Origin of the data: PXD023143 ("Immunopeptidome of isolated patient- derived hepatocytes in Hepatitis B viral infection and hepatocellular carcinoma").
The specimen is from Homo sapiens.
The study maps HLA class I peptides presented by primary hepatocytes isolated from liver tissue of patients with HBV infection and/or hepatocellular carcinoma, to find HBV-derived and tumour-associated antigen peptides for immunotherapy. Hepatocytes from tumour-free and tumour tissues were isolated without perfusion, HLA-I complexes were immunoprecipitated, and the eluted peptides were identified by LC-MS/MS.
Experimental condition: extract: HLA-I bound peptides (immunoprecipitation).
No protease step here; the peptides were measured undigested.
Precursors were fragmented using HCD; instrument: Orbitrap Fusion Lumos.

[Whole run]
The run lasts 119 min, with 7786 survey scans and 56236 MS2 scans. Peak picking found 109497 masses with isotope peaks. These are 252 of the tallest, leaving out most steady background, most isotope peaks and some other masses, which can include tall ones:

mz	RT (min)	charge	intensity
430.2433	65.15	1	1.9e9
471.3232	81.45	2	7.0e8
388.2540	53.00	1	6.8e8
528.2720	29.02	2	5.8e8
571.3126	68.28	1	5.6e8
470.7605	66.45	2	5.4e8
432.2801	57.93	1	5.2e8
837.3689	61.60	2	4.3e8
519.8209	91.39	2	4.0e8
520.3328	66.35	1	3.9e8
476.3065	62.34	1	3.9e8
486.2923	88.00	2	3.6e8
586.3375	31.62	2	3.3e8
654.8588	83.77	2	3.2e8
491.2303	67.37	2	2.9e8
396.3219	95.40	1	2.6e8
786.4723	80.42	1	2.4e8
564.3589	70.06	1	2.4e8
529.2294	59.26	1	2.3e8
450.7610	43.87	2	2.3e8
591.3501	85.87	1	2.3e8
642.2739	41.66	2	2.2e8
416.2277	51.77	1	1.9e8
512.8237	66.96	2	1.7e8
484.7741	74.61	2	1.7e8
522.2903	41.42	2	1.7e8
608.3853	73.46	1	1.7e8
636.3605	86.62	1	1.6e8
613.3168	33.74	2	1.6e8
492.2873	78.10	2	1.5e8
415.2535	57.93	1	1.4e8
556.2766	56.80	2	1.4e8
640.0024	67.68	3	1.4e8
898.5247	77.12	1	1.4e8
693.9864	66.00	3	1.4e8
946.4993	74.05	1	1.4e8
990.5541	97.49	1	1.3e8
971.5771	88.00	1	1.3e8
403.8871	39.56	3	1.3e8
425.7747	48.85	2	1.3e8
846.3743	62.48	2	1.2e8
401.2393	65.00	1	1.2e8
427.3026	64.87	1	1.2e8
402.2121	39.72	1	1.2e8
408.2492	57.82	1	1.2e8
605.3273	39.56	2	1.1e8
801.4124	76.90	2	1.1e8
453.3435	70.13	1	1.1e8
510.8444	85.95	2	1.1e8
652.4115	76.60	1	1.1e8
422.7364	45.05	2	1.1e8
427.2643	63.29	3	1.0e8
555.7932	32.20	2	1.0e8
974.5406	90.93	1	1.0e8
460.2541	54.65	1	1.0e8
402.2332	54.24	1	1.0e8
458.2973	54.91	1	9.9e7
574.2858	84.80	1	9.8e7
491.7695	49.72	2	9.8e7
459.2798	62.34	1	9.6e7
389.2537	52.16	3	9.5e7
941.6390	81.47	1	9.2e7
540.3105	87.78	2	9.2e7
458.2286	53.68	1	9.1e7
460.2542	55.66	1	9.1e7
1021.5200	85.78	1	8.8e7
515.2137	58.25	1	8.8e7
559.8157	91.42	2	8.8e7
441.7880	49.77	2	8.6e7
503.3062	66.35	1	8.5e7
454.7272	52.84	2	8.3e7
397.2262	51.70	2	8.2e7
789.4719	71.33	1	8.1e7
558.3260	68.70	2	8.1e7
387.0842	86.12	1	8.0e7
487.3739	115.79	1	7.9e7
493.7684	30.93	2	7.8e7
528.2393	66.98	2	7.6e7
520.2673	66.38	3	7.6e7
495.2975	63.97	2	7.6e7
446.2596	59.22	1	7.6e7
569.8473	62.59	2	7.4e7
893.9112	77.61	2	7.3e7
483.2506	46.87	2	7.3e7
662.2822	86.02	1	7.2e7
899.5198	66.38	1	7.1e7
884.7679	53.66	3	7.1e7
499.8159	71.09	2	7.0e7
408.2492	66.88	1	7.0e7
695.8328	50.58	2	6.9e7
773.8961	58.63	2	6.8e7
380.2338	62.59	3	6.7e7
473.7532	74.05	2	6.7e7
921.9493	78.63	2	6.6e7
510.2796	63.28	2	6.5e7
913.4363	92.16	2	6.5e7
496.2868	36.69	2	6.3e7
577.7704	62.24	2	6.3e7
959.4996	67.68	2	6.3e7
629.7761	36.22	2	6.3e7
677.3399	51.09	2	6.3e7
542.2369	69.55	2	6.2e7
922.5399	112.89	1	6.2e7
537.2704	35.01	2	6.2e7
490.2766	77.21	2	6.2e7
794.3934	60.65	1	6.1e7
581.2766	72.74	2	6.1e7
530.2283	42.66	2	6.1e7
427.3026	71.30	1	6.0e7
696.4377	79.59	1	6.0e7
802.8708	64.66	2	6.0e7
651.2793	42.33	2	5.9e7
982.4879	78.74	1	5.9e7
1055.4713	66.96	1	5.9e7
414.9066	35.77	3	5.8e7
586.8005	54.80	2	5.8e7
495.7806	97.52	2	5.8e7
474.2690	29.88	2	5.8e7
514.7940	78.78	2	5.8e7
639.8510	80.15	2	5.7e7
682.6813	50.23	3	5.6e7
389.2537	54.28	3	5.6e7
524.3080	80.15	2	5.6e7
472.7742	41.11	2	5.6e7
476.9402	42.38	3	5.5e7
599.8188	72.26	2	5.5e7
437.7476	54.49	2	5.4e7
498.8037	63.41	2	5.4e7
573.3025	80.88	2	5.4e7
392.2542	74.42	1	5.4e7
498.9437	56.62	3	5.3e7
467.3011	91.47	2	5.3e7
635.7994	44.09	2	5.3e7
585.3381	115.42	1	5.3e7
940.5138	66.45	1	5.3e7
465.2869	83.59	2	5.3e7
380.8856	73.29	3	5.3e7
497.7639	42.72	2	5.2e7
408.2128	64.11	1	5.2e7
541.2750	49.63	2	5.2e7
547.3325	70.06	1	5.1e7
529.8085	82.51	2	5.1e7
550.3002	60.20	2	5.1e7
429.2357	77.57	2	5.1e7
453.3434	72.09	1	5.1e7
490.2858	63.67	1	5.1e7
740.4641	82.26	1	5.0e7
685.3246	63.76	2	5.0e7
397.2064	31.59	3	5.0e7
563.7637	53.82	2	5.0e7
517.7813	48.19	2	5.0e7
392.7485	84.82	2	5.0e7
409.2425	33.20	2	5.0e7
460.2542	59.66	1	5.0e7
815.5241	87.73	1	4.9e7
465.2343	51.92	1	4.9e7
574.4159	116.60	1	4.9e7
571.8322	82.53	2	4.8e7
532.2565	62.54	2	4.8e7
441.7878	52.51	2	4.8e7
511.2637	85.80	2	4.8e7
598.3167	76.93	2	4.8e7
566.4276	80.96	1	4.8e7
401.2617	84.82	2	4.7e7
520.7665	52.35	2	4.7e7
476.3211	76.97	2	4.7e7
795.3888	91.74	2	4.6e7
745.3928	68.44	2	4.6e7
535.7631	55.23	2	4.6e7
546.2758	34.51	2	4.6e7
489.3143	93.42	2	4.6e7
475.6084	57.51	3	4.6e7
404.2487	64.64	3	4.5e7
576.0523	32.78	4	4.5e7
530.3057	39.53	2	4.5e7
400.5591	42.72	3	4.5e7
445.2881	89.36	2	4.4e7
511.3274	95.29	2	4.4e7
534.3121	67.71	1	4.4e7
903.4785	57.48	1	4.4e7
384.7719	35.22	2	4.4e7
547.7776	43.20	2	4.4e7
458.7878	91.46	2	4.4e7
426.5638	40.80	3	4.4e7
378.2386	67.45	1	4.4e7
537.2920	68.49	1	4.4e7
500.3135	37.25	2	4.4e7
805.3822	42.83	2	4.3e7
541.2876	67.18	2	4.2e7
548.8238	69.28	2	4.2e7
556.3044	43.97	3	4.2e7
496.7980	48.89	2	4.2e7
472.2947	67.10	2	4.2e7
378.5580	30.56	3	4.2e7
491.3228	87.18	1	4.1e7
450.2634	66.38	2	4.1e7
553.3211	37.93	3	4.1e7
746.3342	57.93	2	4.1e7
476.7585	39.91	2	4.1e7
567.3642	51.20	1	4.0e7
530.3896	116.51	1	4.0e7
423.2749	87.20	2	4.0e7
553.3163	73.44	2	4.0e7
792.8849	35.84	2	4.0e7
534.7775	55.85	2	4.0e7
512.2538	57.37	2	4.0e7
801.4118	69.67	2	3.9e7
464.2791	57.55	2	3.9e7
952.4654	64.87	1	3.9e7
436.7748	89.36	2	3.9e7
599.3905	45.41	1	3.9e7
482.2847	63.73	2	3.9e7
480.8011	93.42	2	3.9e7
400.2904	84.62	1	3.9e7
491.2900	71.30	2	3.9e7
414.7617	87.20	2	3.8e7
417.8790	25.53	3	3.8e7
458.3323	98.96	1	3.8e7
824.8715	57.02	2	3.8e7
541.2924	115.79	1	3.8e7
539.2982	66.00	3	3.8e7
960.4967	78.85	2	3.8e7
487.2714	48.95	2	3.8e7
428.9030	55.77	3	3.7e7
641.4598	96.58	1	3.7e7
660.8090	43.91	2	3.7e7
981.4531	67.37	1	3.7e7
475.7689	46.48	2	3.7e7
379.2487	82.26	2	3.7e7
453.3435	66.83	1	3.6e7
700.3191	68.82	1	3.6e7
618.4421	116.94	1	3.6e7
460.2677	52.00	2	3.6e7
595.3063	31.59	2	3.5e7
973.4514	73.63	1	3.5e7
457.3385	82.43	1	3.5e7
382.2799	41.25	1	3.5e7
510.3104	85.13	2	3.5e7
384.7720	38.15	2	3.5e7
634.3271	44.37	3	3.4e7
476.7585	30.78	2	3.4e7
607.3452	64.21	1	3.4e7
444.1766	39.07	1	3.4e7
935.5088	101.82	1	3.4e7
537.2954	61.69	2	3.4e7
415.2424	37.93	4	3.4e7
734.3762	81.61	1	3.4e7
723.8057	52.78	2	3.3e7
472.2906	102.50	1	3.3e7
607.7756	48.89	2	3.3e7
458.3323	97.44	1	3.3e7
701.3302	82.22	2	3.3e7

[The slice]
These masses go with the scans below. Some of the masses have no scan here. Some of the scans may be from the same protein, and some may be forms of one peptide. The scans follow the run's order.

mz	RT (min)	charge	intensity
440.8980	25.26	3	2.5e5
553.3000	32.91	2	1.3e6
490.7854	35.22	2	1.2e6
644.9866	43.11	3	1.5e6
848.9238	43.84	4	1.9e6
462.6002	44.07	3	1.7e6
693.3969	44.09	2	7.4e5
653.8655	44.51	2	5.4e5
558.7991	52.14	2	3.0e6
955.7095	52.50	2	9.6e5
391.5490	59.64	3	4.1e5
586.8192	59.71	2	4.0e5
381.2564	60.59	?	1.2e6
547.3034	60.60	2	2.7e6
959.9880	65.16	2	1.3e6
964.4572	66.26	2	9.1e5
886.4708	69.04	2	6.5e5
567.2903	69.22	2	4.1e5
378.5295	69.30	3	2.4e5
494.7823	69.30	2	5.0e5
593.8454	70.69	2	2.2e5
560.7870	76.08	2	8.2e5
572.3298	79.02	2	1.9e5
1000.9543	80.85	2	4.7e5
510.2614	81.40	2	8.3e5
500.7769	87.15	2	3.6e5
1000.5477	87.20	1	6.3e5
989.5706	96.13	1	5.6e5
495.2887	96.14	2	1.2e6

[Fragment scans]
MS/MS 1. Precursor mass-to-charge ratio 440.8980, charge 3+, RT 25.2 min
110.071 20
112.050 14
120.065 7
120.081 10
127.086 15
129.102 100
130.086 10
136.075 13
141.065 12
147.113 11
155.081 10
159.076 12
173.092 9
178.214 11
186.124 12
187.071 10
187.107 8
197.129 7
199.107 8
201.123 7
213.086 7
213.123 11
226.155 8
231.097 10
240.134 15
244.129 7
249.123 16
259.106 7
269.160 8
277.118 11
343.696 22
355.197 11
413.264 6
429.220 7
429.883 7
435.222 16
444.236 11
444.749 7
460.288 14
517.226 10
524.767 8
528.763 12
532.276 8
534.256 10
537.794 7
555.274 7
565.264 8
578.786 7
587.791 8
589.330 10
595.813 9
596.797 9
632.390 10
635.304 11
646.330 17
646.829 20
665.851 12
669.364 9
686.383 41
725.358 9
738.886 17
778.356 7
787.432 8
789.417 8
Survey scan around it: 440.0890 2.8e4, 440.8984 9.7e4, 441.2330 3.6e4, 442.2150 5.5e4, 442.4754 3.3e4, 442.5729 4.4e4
Peak assignments:
y1: 147.113
y4: 460.288
y5: 589.330
y6: 686.383
y6 2+: 343.696
y7: 787.432
y9 2+: 532.276
y10 2+: 596.797
b4: 534.256
b5: 635.304
b10 2+: 587.791
y1-H2O: 129.102
y1-NH3: 130.086
y2-NH3: 244.129
b2-H2O: 240.134
b4-NH3: 517.226
b10-H2O 2+: 578.786
prec-NH3 3+: 435.222
int PEK: 355.197
Imm-F: 120.081
Proposed peptides:
* KEFETPEKANK (99%)

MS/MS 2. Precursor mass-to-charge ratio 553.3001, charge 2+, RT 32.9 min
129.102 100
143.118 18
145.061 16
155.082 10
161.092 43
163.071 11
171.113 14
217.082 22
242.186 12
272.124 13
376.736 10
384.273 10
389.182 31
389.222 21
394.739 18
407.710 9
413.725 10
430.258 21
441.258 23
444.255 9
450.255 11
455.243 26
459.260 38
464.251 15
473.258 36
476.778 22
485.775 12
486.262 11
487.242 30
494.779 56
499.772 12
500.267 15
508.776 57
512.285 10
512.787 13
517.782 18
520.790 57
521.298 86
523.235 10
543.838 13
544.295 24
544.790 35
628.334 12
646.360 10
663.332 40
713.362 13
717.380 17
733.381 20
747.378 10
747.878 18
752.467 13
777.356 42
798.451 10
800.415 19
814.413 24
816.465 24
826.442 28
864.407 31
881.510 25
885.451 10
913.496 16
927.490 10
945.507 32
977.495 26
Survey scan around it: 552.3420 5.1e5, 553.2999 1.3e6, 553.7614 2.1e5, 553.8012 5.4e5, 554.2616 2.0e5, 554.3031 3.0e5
Peak assignments:
y2: 161.092
y7: 717.380
y8: 864.407
y9: 977.495
b2: 242.186
b3: 389.222
b5: 646.360
b7: 816.465
b8: 945.507
b8 2+: 473.258
b9 2+: 508.776
y3-H2O: 272.124
y8-CH4SO: 800.415
y9-CH4SO: 913.496
b7-CH4SO: 752.467
b7-H2O: 798.451
b8-CH4SO: 881.510
b8-H2O: 927.490
b8-H2O 2+: 464.251
b9-H2O 2+: 499.772
b9-NH3 2+: 500.267
prec-CH4SO 2+: 521.298
prec-H2O 2+: 544.295
prec-NH3 2+: 544.790
Proposed peptides:
* KLM[Oxidation]KEGLEAA (99%)

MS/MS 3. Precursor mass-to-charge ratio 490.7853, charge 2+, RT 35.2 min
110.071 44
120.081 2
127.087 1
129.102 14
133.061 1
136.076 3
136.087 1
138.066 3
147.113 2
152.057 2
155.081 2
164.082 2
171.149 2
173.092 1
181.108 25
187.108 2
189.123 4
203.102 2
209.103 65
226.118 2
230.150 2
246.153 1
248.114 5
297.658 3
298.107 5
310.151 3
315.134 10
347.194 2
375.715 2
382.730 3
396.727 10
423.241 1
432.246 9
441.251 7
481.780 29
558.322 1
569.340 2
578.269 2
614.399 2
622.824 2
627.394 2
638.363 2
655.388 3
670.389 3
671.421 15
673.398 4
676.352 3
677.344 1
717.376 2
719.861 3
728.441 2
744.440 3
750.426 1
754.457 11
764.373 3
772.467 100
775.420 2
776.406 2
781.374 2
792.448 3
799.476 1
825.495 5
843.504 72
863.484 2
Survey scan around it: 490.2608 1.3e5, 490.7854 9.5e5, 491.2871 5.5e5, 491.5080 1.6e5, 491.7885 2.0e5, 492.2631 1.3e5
Peak assignments:
y2: 189.123
y6: 614.399
y7: 671.421
y8: 772.467
y9: 843.504
b2: 209.103
b3: 310.151
b6 2+: 297.658
b7 2+: 347.194
b8: 792.448
b8 2+: 396.727
b9: 863.484
b9 2+: 432.246
y8-H2O: 754.457
y9-H2O: 825.495
b7-NH3: 676.352
b8-NH3: 775.420
b9-H2O 2+: 423.241
a2: 181.108
prec-H2O 2+: 481.780
int AT-H2O: 155.081
int AT: 173.092
Imm-H: 110.071
Proposed peptides:
* HATGARVVAV (99%)

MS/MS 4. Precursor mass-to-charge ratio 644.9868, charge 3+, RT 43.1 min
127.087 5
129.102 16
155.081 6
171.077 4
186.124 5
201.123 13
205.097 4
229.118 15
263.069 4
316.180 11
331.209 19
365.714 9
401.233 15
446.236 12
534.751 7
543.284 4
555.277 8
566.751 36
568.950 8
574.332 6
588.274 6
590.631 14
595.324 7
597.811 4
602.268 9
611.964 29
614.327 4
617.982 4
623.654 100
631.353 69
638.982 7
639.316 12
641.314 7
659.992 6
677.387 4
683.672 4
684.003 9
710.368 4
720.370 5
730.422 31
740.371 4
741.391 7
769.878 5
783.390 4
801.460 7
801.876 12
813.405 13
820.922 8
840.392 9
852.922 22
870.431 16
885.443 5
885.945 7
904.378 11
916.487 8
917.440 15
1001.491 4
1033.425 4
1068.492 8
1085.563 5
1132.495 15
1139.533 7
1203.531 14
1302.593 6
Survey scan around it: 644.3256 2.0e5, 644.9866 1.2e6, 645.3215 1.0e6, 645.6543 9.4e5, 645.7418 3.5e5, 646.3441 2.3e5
Peak assignments: none
Proposed peptides: not identified

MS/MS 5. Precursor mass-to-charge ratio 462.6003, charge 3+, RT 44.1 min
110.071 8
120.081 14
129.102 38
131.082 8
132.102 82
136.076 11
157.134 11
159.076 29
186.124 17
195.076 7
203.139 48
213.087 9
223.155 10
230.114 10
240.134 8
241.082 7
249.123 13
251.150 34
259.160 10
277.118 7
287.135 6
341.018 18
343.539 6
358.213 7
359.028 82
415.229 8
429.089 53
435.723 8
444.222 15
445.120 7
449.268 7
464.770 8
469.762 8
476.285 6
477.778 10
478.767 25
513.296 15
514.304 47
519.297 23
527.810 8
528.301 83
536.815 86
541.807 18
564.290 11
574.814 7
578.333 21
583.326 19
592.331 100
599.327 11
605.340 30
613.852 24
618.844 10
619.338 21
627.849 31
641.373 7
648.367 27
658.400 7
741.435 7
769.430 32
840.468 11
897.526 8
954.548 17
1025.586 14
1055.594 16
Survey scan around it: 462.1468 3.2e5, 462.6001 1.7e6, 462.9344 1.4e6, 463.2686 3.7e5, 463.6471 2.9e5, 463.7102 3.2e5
Peak assignments:
y1: 132.102
y2: 203.139
b2: 159.076
b3: 230.114
b4: 287.135
b5: 415.229
b11 2+: 478.767
b12: 1055.594
b12 2+: 528.301
b13 2+: 592.331
b14 2+: 627.849
b11-H2O 2+: 469.762
b12-H2O 2+: 519.297
b13-H2O 2+: 583.326
b14-H2O 2+: 618.844
b14-NH3 2+: 619.338
a2: 131.082
int GK: 186.124
Proposed peptides:
* TGAGKGIGRGTVQAL (98%)

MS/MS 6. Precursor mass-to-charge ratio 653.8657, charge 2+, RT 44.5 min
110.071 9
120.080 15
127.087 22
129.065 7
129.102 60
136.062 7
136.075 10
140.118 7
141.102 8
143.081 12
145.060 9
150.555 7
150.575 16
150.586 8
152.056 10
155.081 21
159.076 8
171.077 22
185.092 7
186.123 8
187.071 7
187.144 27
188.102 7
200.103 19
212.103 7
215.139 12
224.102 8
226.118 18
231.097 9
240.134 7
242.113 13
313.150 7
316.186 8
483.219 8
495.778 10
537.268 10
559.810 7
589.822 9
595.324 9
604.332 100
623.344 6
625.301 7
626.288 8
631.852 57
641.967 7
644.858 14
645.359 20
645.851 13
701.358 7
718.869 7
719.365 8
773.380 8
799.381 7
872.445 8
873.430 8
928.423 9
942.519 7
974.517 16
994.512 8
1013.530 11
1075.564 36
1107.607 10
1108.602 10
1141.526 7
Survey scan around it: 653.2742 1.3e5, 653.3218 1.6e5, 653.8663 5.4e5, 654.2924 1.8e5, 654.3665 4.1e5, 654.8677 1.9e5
Peak assignments: none
Proposed peptides: none found

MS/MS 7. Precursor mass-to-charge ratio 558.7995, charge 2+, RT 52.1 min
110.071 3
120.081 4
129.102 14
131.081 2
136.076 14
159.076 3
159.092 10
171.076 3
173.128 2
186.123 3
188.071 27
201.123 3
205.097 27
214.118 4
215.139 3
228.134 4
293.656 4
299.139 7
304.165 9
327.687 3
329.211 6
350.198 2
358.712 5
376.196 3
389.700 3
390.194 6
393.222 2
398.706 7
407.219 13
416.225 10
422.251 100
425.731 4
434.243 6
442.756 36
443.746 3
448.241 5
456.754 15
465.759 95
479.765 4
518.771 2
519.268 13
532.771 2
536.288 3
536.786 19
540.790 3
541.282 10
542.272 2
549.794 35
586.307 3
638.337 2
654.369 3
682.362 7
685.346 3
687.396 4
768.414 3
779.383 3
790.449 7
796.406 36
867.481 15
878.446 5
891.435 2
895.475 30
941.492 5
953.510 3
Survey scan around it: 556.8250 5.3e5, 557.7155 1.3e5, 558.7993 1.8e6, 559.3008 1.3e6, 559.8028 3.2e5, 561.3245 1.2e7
Peak assignments:
y1: 205.097
y2: 304.165
y5: 687.396
y6 2+: 422.251
y7 2+: 479.765
b2: 159.076
b5: 586.307
b5 2+: 293.656
b6 2+: 350.198
b7 2+: 407.219
b8 2+: 456.754
y7-NH3: 941.492
b6-NH3: 682.362
b7-NH3: 796.406
b7-NH3 2+: 398.706
b8-NH3: 895.475
b8-NH3 2+: 448.241
a2: 131.081
prec-H2O 2+: 549.794
int NV-CO: 186.123
int NV: 214.118
int LN: 228.134
Imm-W: 159.092
Proposed peptides:
* GTDRRLNVW (99%)

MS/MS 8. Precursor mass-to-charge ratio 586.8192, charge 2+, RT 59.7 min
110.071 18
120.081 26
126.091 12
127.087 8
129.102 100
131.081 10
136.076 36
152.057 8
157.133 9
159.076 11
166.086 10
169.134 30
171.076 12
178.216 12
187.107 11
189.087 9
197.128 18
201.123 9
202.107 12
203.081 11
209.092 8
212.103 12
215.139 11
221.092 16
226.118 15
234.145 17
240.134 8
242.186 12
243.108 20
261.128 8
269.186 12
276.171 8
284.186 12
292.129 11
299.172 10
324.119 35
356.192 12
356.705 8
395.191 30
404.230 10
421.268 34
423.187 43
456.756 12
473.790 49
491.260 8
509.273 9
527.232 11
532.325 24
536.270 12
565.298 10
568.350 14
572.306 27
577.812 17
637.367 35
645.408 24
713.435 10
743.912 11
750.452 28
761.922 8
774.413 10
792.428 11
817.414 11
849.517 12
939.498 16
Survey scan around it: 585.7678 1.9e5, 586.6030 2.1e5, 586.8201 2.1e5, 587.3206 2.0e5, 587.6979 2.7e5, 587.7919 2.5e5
Peak assignments:
y2: 234.145
y4: 509.273
y5: 637.367
y6: 750.452
y7: 849.517
y8 2+: 473.790
b3: 324.119
b4: 423.187
b5: 536.270
b7: 792.428
b8: 939.498
y4-H2O: 491.260
b7-H2O: 774.413
a4: 395.191
prec-H2O 2+: 577.812
int KQF: 404.230
int KQFK: 532.325
int PVLKQF: 713.435
Imm-F: 120.081
Proposed peptides:
* [Gln->pyro-Glu]-QDPVLKQFKS (99%)

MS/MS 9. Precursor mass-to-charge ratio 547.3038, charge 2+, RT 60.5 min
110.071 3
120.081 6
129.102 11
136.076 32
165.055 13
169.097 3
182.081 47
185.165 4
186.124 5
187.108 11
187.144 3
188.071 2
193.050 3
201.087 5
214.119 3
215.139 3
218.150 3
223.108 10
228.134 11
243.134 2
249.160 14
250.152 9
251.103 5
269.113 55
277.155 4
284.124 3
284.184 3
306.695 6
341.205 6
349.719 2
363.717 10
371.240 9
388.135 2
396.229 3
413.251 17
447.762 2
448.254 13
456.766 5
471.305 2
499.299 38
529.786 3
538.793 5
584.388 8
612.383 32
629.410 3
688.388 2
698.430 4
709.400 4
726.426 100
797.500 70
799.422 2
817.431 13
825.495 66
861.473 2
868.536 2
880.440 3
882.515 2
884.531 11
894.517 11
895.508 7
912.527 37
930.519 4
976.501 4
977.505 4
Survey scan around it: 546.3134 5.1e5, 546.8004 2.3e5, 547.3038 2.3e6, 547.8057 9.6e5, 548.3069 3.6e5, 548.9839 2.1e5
Peak assignments:
y1: 182.081
y2: 269.113
b3: 371.240
b4: 499.299
b4 2+: 250.152
b5: 612.383
b5 2+: 306.695
b6: 726.426
b6 2+: 363.717
b7: 825.495
b7 2+: 413.251
b8: 912.527
b8 2+: 456.766
y2-H2O: 251.103
b6-NH3: 709.400
b8-H2O: 894.517
b8-NH3: 895.508
b8-H2O 2+: 447.762
b8-NH3 2+: 448.254
a4: 471.305
a5: 584.388
a6: 698.430
a7: 797.500
a8: 884.531
prec-NH3 2+: 538.793
int VS-H2O: 169.097
int NV-CO: 186.124
int VS: 187.108
int TI-CO: 187.144
int NV: 214.119
int TI: 215.139
int LN: 228.134
Imm-Y: 136.076
Proposed peptides:
* RTIQLNVSY (99%)

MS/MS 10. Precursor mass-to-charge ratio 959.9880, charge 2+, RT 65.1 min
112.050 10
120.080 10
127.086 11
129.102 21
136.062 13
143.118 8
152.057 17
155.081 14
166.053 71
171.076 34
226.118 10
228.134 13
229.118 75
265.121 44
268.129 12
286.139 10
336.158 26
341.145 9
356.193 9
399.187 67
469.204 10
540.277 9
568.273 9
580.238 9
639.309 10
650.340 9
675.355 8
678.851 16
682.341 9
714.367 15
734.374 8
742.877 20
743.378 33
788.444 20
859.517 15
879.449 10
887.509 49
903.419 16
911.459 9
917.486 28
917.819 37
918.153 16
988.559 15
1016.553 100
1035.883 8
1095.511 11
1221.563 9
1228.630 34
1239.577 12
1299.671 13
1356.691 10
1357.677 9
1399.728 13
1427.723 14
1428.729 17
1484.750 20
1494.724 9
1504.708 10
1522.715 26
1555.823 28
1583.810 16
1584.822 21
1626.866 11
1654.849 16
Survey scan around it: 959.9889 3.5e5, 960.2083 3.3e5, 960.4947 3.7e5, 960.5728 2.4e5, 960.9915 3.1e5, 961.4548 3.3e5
Peak assignments:
y1: 166.053
y2: 265.121
y3: 336.158
y10: 903.419
b6: 675.355
b7: 788.444
b8: 887.509
b9: 1016.553
b11: 1228.630
b12: 1299.671
b12 2+: 650.340
b13: 1356.691
b13 2+: 678.851
b14: 1427.723
b14 2+: 714.367
b15: 1484.750
b15 2+: 742.877
b16: 1583.810
b17: 1654.849
a8: 859.517
a9: 988.559
a14: 1399.728
a16: 1555.823
a17: 1626.866
int AGV: 228.134
int VE: 229.118
int PDAG: 341.145
int PDAGAG: 469.204
Imm-F: 120.080
b15 2+ M+1: 743.378
b14 M+1: 1428.729
b16 M+1: 1584.822
Proposed peptides:
* FGSQRVLVEPDAGAGVAVM[Oxidation] (99%)

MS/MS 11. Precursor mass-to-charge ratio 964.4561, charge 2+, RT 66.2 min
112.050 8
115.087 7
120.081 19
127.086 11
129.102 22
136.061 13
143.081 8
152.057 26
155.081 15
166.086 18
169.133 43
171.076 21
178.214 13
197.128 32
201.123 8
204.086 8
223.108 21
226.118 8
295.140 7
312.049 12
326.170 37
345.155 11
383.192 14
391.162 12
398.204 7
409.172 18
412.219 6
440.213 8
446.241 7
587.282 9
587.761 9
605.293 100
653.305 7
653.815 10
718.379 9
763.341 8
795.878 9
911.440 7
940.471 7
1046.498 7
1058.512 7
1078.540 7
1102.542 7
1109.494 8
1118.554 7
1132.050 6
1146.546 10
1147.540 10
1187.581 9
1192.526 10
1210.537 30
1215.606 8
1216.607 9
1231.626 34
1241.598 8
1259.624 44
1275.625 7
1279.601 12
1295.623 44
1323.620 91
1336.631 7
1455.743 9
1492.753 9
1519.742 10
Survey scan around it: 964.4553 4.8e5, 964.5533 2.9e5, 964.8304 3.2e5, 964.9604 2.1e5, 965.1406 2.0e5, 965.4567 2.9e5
Peak assignments:
y1: 166.086
y2: 223.108
y4: 409.172
y6: 605.293
y7: 718.379
b2: 201.123
b7: 763.341
b11: 1109.494
b12: 1210.537
b13: 1323.620
b15: 1519.742
y4-H2O: 391.162
y6-H2O: 587.282
b12-CH4SO: 1146.546
b12-H2O: 1192.526
b13-CH4SO: 1259.624
b13-H2O 2+: 653.305
b15-CH4SO: 1455.743
a13: 1295.623
int PVE: 326.170
int PVEG: 383.192
int PVEGG: 440.213
Imm-F: 120.081
b12-CH4SO M+1: 1147.540
Proposed peptides:
* LSDRSGM[Oxidation]TTGSTLPVEGGF (90%)

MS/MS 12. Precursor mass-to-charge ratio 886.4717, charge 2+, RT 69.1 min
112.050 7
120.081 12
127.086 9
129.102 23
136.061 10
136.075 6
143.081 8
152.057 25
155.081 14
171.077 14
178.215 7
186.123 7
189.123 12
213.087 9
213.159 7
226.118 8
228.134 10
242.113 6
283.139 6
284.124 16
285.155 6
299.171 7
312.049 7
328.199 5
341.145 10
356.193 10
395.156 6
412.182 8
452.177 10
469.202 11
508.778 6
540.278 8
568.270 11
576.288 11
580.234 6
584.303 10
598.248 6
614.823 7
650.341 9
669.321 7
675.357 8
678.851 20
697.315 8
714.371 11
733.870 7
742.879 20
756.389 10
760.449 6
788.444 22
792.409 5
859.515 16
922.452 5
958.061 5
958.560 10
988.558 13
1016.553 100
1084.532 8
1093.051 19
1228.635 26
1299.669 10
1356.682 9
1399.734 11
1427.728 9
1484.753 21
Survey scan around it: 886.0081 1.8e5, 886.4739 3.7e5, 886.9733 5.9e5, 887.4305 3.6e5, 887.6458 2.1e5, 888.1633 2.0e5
Relative to scan 10, this peptide measures about 147.03 Da lighter. Shared peaks include scan 10's b12, b12 2+, b13, b13 2+, b14, b14 2+, b15 and b15 2+. Shifted by that mass: that scan's y3 to 189.123 (y2 here), y10 to 756.389 (y9 here).
Peak assignments:
y2: 189.123
y9: 756.389
b5: 576.288
b6: 675.357
b7: 788.444
b9: 1016.553
b9 2+: 508.778
b11: 1228.635
b11 2+: 614.823
b12: 1299.669
b12 2+: 650.341
b13: 1356.682
b13 2+: 678.851
b14: 1427.728
b14 2+: 714.371
b15: 1484.753
b15 2+: 742.879
b16 2+: 792.409
b15-H2O 2+: 733.870
a7: 760.449
a9: 988.558
a14: 1399.734
int PD: 213.087
int VL: 213.159
int AGV: 228.134
int PDA: 284.124
int GAGV: 285.155
int AGVA: 299.171
int PDAG: 341.145
int PDAGA: 412.182
int PDAGAG: 469.202
Imm-F: 120.081
Proposed peptides:
* FGSQRVLVEPDAGAGVAV (99%)

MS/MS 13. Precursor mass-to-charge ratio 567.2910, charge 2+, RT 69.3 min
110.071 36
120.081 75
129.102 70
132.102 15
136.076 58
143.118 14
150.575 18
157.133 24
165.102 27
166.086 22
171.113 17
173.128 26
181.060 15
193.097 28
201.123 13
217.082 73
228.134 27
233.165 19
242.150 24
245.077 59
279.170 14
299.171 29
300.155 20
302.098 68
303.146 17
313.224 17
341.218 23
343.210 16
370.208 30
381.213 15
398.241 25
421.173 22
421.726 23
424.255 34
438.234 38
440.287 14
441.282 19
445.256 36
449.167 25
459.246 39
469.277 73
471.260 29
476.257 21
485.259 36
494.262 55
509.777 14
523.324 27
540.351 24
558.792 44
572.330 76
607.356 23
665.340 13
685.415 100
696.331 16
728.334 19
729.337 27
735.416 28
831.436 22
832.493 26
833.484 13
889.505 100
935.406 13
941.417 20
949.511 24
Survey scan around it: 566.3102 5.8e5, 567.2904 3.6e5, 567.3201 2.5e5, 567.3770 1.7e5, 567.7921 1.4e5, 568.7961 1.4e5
Peak assignments:
y1: 166.086
y2: 303.146
y3: 459.246
y4: 572.330
y5: 685.415
y5 2+: 343.210
y7: 889.505
y7 2+: 445.256
y8 2+: 509.777
b2: 245.077
b3: 302.098
b4: 449.167
b7: 831.436
a2: 217.082
a4: 421.173
Imm-H: 110.071
Imm-F: 120.081
Proposed peptides:
* DEGFIIRHF (99%)

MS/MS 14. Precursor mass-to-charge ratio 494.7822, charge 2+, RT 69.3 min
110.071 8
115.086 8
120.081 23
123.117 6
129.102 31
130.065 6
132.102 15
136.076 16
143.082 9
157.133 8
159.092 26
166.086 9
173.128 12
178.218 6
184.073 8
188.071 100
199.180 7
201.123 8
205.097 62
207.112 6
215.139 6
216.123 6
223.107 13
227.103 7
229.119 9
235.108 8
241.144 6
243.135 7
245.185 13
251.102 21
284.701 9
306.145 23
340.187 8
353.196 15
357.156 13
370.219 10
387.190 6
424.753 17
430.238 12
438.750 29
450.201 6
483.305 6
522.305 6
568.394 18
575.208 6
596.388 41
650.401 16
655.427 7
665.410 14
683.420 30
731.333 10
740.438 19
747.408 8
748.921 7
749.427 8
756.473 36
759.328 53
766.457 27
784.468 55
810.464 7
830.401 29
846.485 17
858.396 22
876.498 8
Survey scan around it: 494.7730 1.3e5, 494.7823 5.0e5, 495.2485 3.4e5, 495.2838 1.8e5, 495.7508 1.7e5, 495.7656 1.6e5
Peak assignments:
y1: 205.097
y2: 306.145
y7: 846.485
b2: 143.082
b4: 370.219
b5: 483.305
b6: 596.388
b7: 683.420
b8: 784.468
b4-NH3: 353.196
b7-H2O: 665.410
b8-H2O: 766.457
a2: 115.086
a6: 568.394
a7: 655.427
a8: 756.473
Imm-W: 159.092
Proposed peptides:
* AAARLLSTW (99%)

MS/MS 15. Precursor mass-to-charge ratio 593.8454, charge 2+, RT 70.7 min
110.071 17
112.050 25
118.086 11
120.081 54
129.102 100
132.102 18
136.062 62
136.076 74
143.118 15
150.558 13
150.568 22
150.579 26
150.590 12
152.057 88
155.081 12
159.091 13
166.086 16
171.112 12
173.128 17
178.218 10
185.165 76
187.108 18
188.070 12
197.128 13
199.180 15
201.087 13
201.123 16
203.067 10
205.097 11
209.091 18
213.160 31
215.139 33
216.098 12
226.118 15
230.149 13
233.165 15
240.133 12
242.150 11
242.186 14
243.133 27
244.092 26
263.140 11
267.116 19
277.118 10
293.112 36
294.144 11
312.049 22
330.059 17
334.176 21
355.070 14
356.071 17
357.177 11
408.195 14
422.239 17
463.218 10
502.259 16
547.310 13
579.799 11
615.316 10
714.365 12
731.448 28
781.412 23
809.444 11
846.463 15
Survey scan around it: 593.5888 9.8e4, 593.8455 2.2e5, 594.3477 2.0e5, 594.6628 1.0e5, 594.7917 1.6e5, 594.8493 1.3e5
Peak assignments:
y1: 166.086
y2: 294.144
y3: 422.239
y6: 731.448
y7: 846.463
b2: 213.160
y2-NH3: 277.118
a2: 185.165
Imm-F: 120.081
Proposed peptides:
* VLQDPVLKQF (99%)

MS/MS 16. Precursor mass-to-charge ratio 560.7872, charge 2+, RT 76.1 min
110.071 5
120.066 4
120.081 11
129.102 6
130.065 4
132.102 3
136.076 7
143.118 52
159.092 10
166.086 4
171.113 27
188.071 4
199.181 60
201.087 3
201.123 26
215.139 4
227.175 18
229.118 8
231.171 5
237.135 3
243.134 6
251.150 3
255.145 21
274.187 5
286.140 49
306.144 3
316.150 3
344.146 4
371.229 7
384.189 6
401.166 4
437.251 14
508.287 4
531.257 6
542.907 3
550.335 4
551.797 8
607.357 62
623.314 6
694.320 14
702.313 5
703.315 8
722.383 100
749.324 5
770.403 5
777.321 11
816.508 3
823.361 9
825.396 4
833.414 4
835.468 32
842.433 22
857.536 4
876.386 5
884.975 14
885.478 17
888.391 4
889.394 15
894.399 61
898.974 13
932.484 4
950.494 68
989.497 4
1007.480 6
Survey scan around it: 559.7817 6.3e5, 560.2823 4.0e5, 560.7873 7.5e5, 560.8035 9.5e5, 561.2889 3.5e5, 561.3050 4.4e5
Peak assignments:
y2: 255.145
y3: 384.189
y4: 531.257
y5: 694.320
y6: 823.361
y7: 894.399
y8: 1007.480
b2: 227.175
y2-H2O: 237.135
y7-H2O: 876.386
a2: 199.181
Imm-H: 110.071
Imm-F: 120.081
Imm-Y: 136.076
Proposed peptides:
* LIAEYFEHV (99%)
Further peaks fit a co-eluting peptide: GLDIDGIYRV (2+), giving b2 171.113, y2 274.187, b3 286.140, y3 437.251, y4 550.335, y5 607.357, y6 722.383, y7 835.468, y8 950.494

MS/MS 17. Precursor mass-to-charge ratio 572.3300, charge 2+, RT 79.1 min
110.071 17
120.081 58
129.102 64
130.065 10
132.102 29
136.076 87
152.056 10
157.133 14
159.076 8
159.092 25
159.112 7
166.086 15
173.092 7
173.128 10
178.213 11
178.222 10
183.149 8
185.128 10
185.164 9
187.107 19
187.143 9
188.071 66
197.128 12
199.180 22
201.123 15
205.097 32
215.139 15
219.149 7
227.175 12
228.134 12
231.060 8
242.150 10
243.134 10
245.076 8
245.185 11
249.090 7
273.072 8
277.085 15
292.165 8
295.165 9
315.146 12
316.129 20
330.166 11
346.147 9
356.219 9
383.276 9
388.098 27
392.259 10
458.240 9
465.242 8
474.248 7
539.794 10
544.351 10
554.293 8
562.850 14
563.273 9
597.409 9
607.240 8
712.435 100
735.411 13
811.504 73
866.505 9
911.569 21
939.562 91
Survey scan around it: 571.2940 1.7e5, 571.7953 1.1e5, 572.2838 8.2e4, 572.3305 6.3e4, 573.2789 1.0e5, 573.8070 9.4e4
Peak assignments:
y1: 205.097
b2: 227.175
b3: 383.276
b5: 597.409
b6: 712.435
b7: 811.504
b8: 939.562
y2-H2O: 315.146
y2-NH3: 316.129
a2: 199.180
a8: 911.569
int TLD: 330.166
Imm-W: 159.092
Proposed peptides:
* LLRTLDVQW (99%)

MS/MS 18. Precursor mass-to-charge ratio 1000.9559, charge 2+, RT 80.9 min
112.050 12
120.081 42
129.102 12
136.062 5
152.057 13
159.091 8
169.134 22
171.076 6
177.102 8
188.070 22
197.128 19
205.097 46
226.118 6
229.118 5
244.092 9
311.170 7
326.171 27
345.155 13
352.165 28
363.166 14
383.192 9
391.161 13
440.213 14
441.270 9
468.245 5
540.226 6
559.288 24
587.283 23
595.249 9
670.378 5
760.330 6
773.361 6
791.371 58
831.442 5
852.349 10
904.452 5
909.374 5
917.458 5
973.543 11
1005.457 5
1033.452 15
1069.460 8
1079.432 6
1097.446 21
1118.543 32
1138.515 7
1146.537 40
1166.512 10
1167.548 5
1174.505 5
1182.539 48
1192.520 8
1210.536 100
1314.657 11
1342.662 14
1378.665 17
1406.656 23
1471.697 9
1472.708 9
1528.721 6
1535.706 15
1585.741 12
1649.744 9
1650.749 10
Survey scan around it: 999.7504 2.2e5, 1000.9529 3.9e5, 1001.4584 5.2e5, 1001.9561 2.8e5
Peak assignments:
y1: 205.097
y2: 352.165
y5: 595.249
y7: 791.371
y8: 904.452
b8: 852.349
b9: 909.374
b11: 1097.446
b12: 1210.536
b14: 1406.656
b15: 1535.706
b17: 1649.744
y7-H2O: 773.361
b11-CH4SO: 1033.452
b11-H2O: 1079.432
b11-H2O 2+: 540.226
b12-CH4SO: 1146.537
b12-H2O: 1192.520
b14-CH4SO: 1342.662
b15-CH4SO: 1471.697
b16-CH4SO: 1528.721
b17-CH4SO: 1585.741
a11: 1069.460
a12: 1182.539
a14: 1378.665
int PV-CO: 169.134
int PV: 197.128
int VE: 229.118
int EGG: 244.092
int PVE: 326.171
int PVEG: 383.192
int EGGF: 391.161
int PVEGG: 440.213
int PVEGGF: 587.283
Imm-F: 120.081
Imm-W: 159.091
b15-CH4SO M+1: 1472.708
b17 M+1: 1650.749
Proposed peptides:
* SDRSGM[Oxidation]TTGSTLPVEGGFW (90%)

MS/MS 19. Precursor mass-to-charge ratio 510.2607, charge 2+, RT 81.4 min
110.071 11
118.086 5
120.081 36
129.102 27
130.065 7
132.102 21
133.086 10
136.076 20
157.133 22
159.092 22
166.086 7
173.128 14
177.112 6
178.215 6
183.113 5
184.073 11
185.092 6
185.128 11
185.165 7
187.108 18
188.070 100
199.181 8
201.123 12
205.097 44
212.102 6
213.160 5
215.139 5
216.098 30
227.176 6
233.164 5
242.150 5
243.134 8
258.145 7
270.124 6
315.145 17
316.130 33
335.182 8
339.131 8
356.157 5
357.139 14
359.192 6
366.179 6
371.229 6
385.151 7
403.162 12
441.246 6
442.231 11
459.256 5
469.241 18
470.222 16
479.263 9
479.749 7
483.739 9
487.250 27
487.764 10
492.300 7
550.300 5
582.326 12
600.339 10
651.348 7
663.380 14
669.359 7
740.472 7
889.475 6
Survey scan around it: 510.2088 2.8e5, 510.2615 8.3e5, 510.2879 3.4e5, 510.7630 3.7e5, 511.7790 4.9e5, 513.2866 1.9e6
Peak assignments:
y1: 205.097
b5: 487.250
b6: 600.339
y2-H2O: 315.145
y2-NH3: 316.130
y3-NH3: 403.162
b2-H2O: 212.102
b4-H2O: 356.157
b4-NH3: 357.139
b5-H2O: 469.241
b5-NH3: 470.222
b6-H2O: 582.326
b7-H2O: 669.359
a5: 459.256
int SGL: 258.145
int TSGL: 359.192
int SGLL: 371.229
Imm-W: 159.092
Proposed peptides:
* QTSGLLSQW (90%)

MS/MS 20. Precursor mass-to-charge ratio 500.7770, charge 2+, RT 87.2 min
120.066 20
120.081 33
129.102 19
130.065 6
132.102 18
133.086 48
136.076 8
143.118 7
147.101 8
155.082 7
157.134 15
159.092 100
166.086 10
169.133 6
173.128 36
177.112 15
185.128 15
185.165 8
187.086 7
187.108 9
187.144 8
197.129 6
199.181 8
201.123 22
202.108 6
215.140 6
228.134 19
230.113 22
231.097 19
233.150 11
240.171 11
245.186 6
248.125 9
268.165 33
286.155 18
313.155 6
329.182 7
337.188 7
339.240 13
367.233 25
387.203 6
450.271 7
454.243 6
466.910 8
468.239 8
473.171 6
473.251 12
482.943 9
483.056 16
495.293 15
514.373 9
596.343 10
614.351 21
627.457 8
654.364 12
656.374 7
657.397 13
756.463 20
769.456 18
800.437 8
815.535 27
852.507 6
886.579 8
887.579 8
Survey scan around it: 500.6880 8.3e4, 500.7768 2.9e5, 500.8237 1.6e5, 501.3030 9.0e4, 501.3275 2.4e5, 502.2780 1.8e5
Peak assignments:
y1: 120.066
y2: 248.125
y6: 614.351
y7: 800.437
b2: 201.123
b3: 387.203
b6: 654.364
y2-H2O: 230.113
y2-NH3: 231.097
y3-H2O: 329.182
y6-H2O: 596.343
a2: 173.128
int PGI: 268.165
int PGIV: 367.233
int LWPG: 454.243
int PGIVQ: 495.293
Imm-W: 159.092
Proposed peptides:
* SLWPGIVQT (99%)

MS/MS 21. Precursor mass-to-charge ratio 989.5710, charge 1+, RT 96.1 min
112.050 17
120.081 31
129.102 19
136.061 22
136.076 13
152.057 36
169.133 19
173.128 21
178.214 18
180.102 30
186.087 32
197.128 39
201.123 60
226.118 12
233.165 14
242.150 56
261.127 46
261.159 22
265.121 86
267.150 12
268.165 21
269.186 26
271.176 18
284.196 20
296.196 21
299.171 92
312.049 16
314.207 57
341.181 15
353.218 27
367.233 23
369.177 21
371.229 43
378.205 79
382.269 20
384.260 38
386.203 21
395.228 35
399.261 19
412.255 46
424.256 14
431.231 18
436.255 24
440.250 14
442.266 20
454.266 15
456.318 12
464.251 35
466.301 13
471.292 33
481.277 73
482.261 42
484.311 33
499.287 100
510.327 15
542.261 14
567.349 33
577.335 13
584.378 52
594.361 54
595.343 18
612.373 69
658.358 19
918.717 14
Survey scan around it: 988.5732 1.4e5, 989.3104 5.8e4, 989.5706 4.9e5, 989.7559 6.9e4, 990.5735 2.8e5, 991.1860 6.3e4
Peak assignments:
y2: 265.121
y3: 378.205
b2: 201.123
b3: 314.207
b4: 442.266
b5: 499.287
b6: 612.373
y5-CH4SO: 484.311
b4-H2O: 424.256
b5-H2O: 481.277
b5-NH3: 482.261
b6-H2O: 594.361
b6-NH3: 595.343
a2: 173.128
a5: 471.292
a6: 584.378
int GII: 284.196
int LQG: 299.171
int LLQG: 412.255
int GIIM[Oxidation]: 431.231
Proposed peptides:
* SLLQGIIM[Oxidation]V (99%)

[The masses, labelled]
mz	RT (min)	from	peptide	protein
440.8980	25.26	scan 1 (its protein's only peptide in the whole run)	KEFETPEKANK	NOP58 (rests on one peptide)
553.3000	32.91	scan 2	KLM[Oxidation]KEGLEAA	BHMT
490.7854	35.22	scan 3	HATGARVVAV	DCXR
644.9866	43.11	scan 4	unlabelled	-
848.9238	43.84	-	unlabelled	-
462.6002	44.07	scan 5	TGAGKGIGRGTVQAL	DCXR
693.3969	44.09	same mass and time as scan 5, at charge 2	TGAGKGIGRGTVQAL	DCXR
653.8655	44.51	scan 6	unlabelled	-
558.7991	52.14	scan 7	GTDRRLNVW	RBBP4 (or a close relative)
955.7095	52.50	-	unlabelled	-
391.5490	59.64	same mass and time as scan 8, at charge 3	[Gln->pyro-Glu]-QDPVLKQFKS	DHRS1
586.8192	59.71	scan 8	[Gln->pyro-Glu]-QDPVLKQFKS	DHRS1
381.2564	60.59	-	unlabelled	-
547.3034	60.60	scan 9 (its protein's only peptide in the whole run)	RTIQLNVSY	SIGLEC6 (or a close relative) (rests on one peptide)
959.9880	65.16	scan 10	FGSQRVLVEPDAGAGVAVM[Oxidation]	ECI1
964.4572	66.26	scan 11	LSDRSGM[Oxidation]TTGSTLPVEGGF	DCXR
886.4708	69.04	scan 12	FGSQRVLVEPDAGAGVAV	ECI1
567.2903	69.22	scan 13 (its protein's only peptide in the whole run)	DEGFIIRHF	MYO6 (rests on one peptide)
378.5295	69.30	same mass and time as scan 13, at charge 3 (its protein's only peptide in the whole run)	DEGFIIRHF	MYO6 (rests on one peptide)
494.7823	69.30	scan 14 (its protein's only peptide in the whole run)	AAARLLSTW	ITPRIPL2 (rests on one peptide)
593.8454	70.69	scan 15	VLQDPVLKQF	DHRS1
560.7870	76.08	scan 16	LIAEYFEHV	BHMT (or a close relative)
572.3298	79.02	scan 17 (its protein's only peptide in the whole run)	LLRTLDVQW	KDM2B (rests on one peptide)
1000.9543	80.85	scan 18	SDRSGM[Oxidation]TTGSTLPVEGGFW	DCXR
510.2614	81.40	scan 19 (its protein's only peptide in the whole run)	QTSGLLSQW	DOCK10 (rests on one peptide)
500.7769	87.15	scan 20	SLWPGIVQT	DHRS1
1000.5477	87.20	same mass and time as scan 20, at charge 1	SLWPGIVQT	DHRS1
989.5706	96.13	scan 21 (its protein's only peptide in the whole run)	SLLQGIIM[Oxidation]V	SLC41A2 (rests on one peptide)
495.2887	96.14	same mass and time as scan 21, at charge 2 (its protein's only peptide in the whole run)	SLLQGIIM[Oxidation]V	SLC41A2 (rests on one peptide)

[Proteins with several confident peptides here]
- Scans 2 and 16: 2 peptides of Betaine--homocysteine S-methyltransferase 1 (BHMT, Q93088). These scans cover residues 156-164 and 229-238 of its 406 residues. 1 of the peptides could also come from a close relative.
- Scans 3, 5, 11 and 18: 4 peptides of L-xylulose reductase (DCXR, Q7Z4W1). These scans cover residues 13-37 and 223-242 of its 244 residues.
- Scans 8, 15 and 20: 3 peptides of Dehydrogenase/reductase SDR family member 1 (DHRS1, Q96LJ7). These scans cover residues 190-198 and 210-221 of its 313 residues.
- Scans 10 and 12: 2 peptides of Enoyl-CoA delta isomerase 1, mitochondrial (ECI1, P42126). These scans cover residues 42-60 of its 302 residues.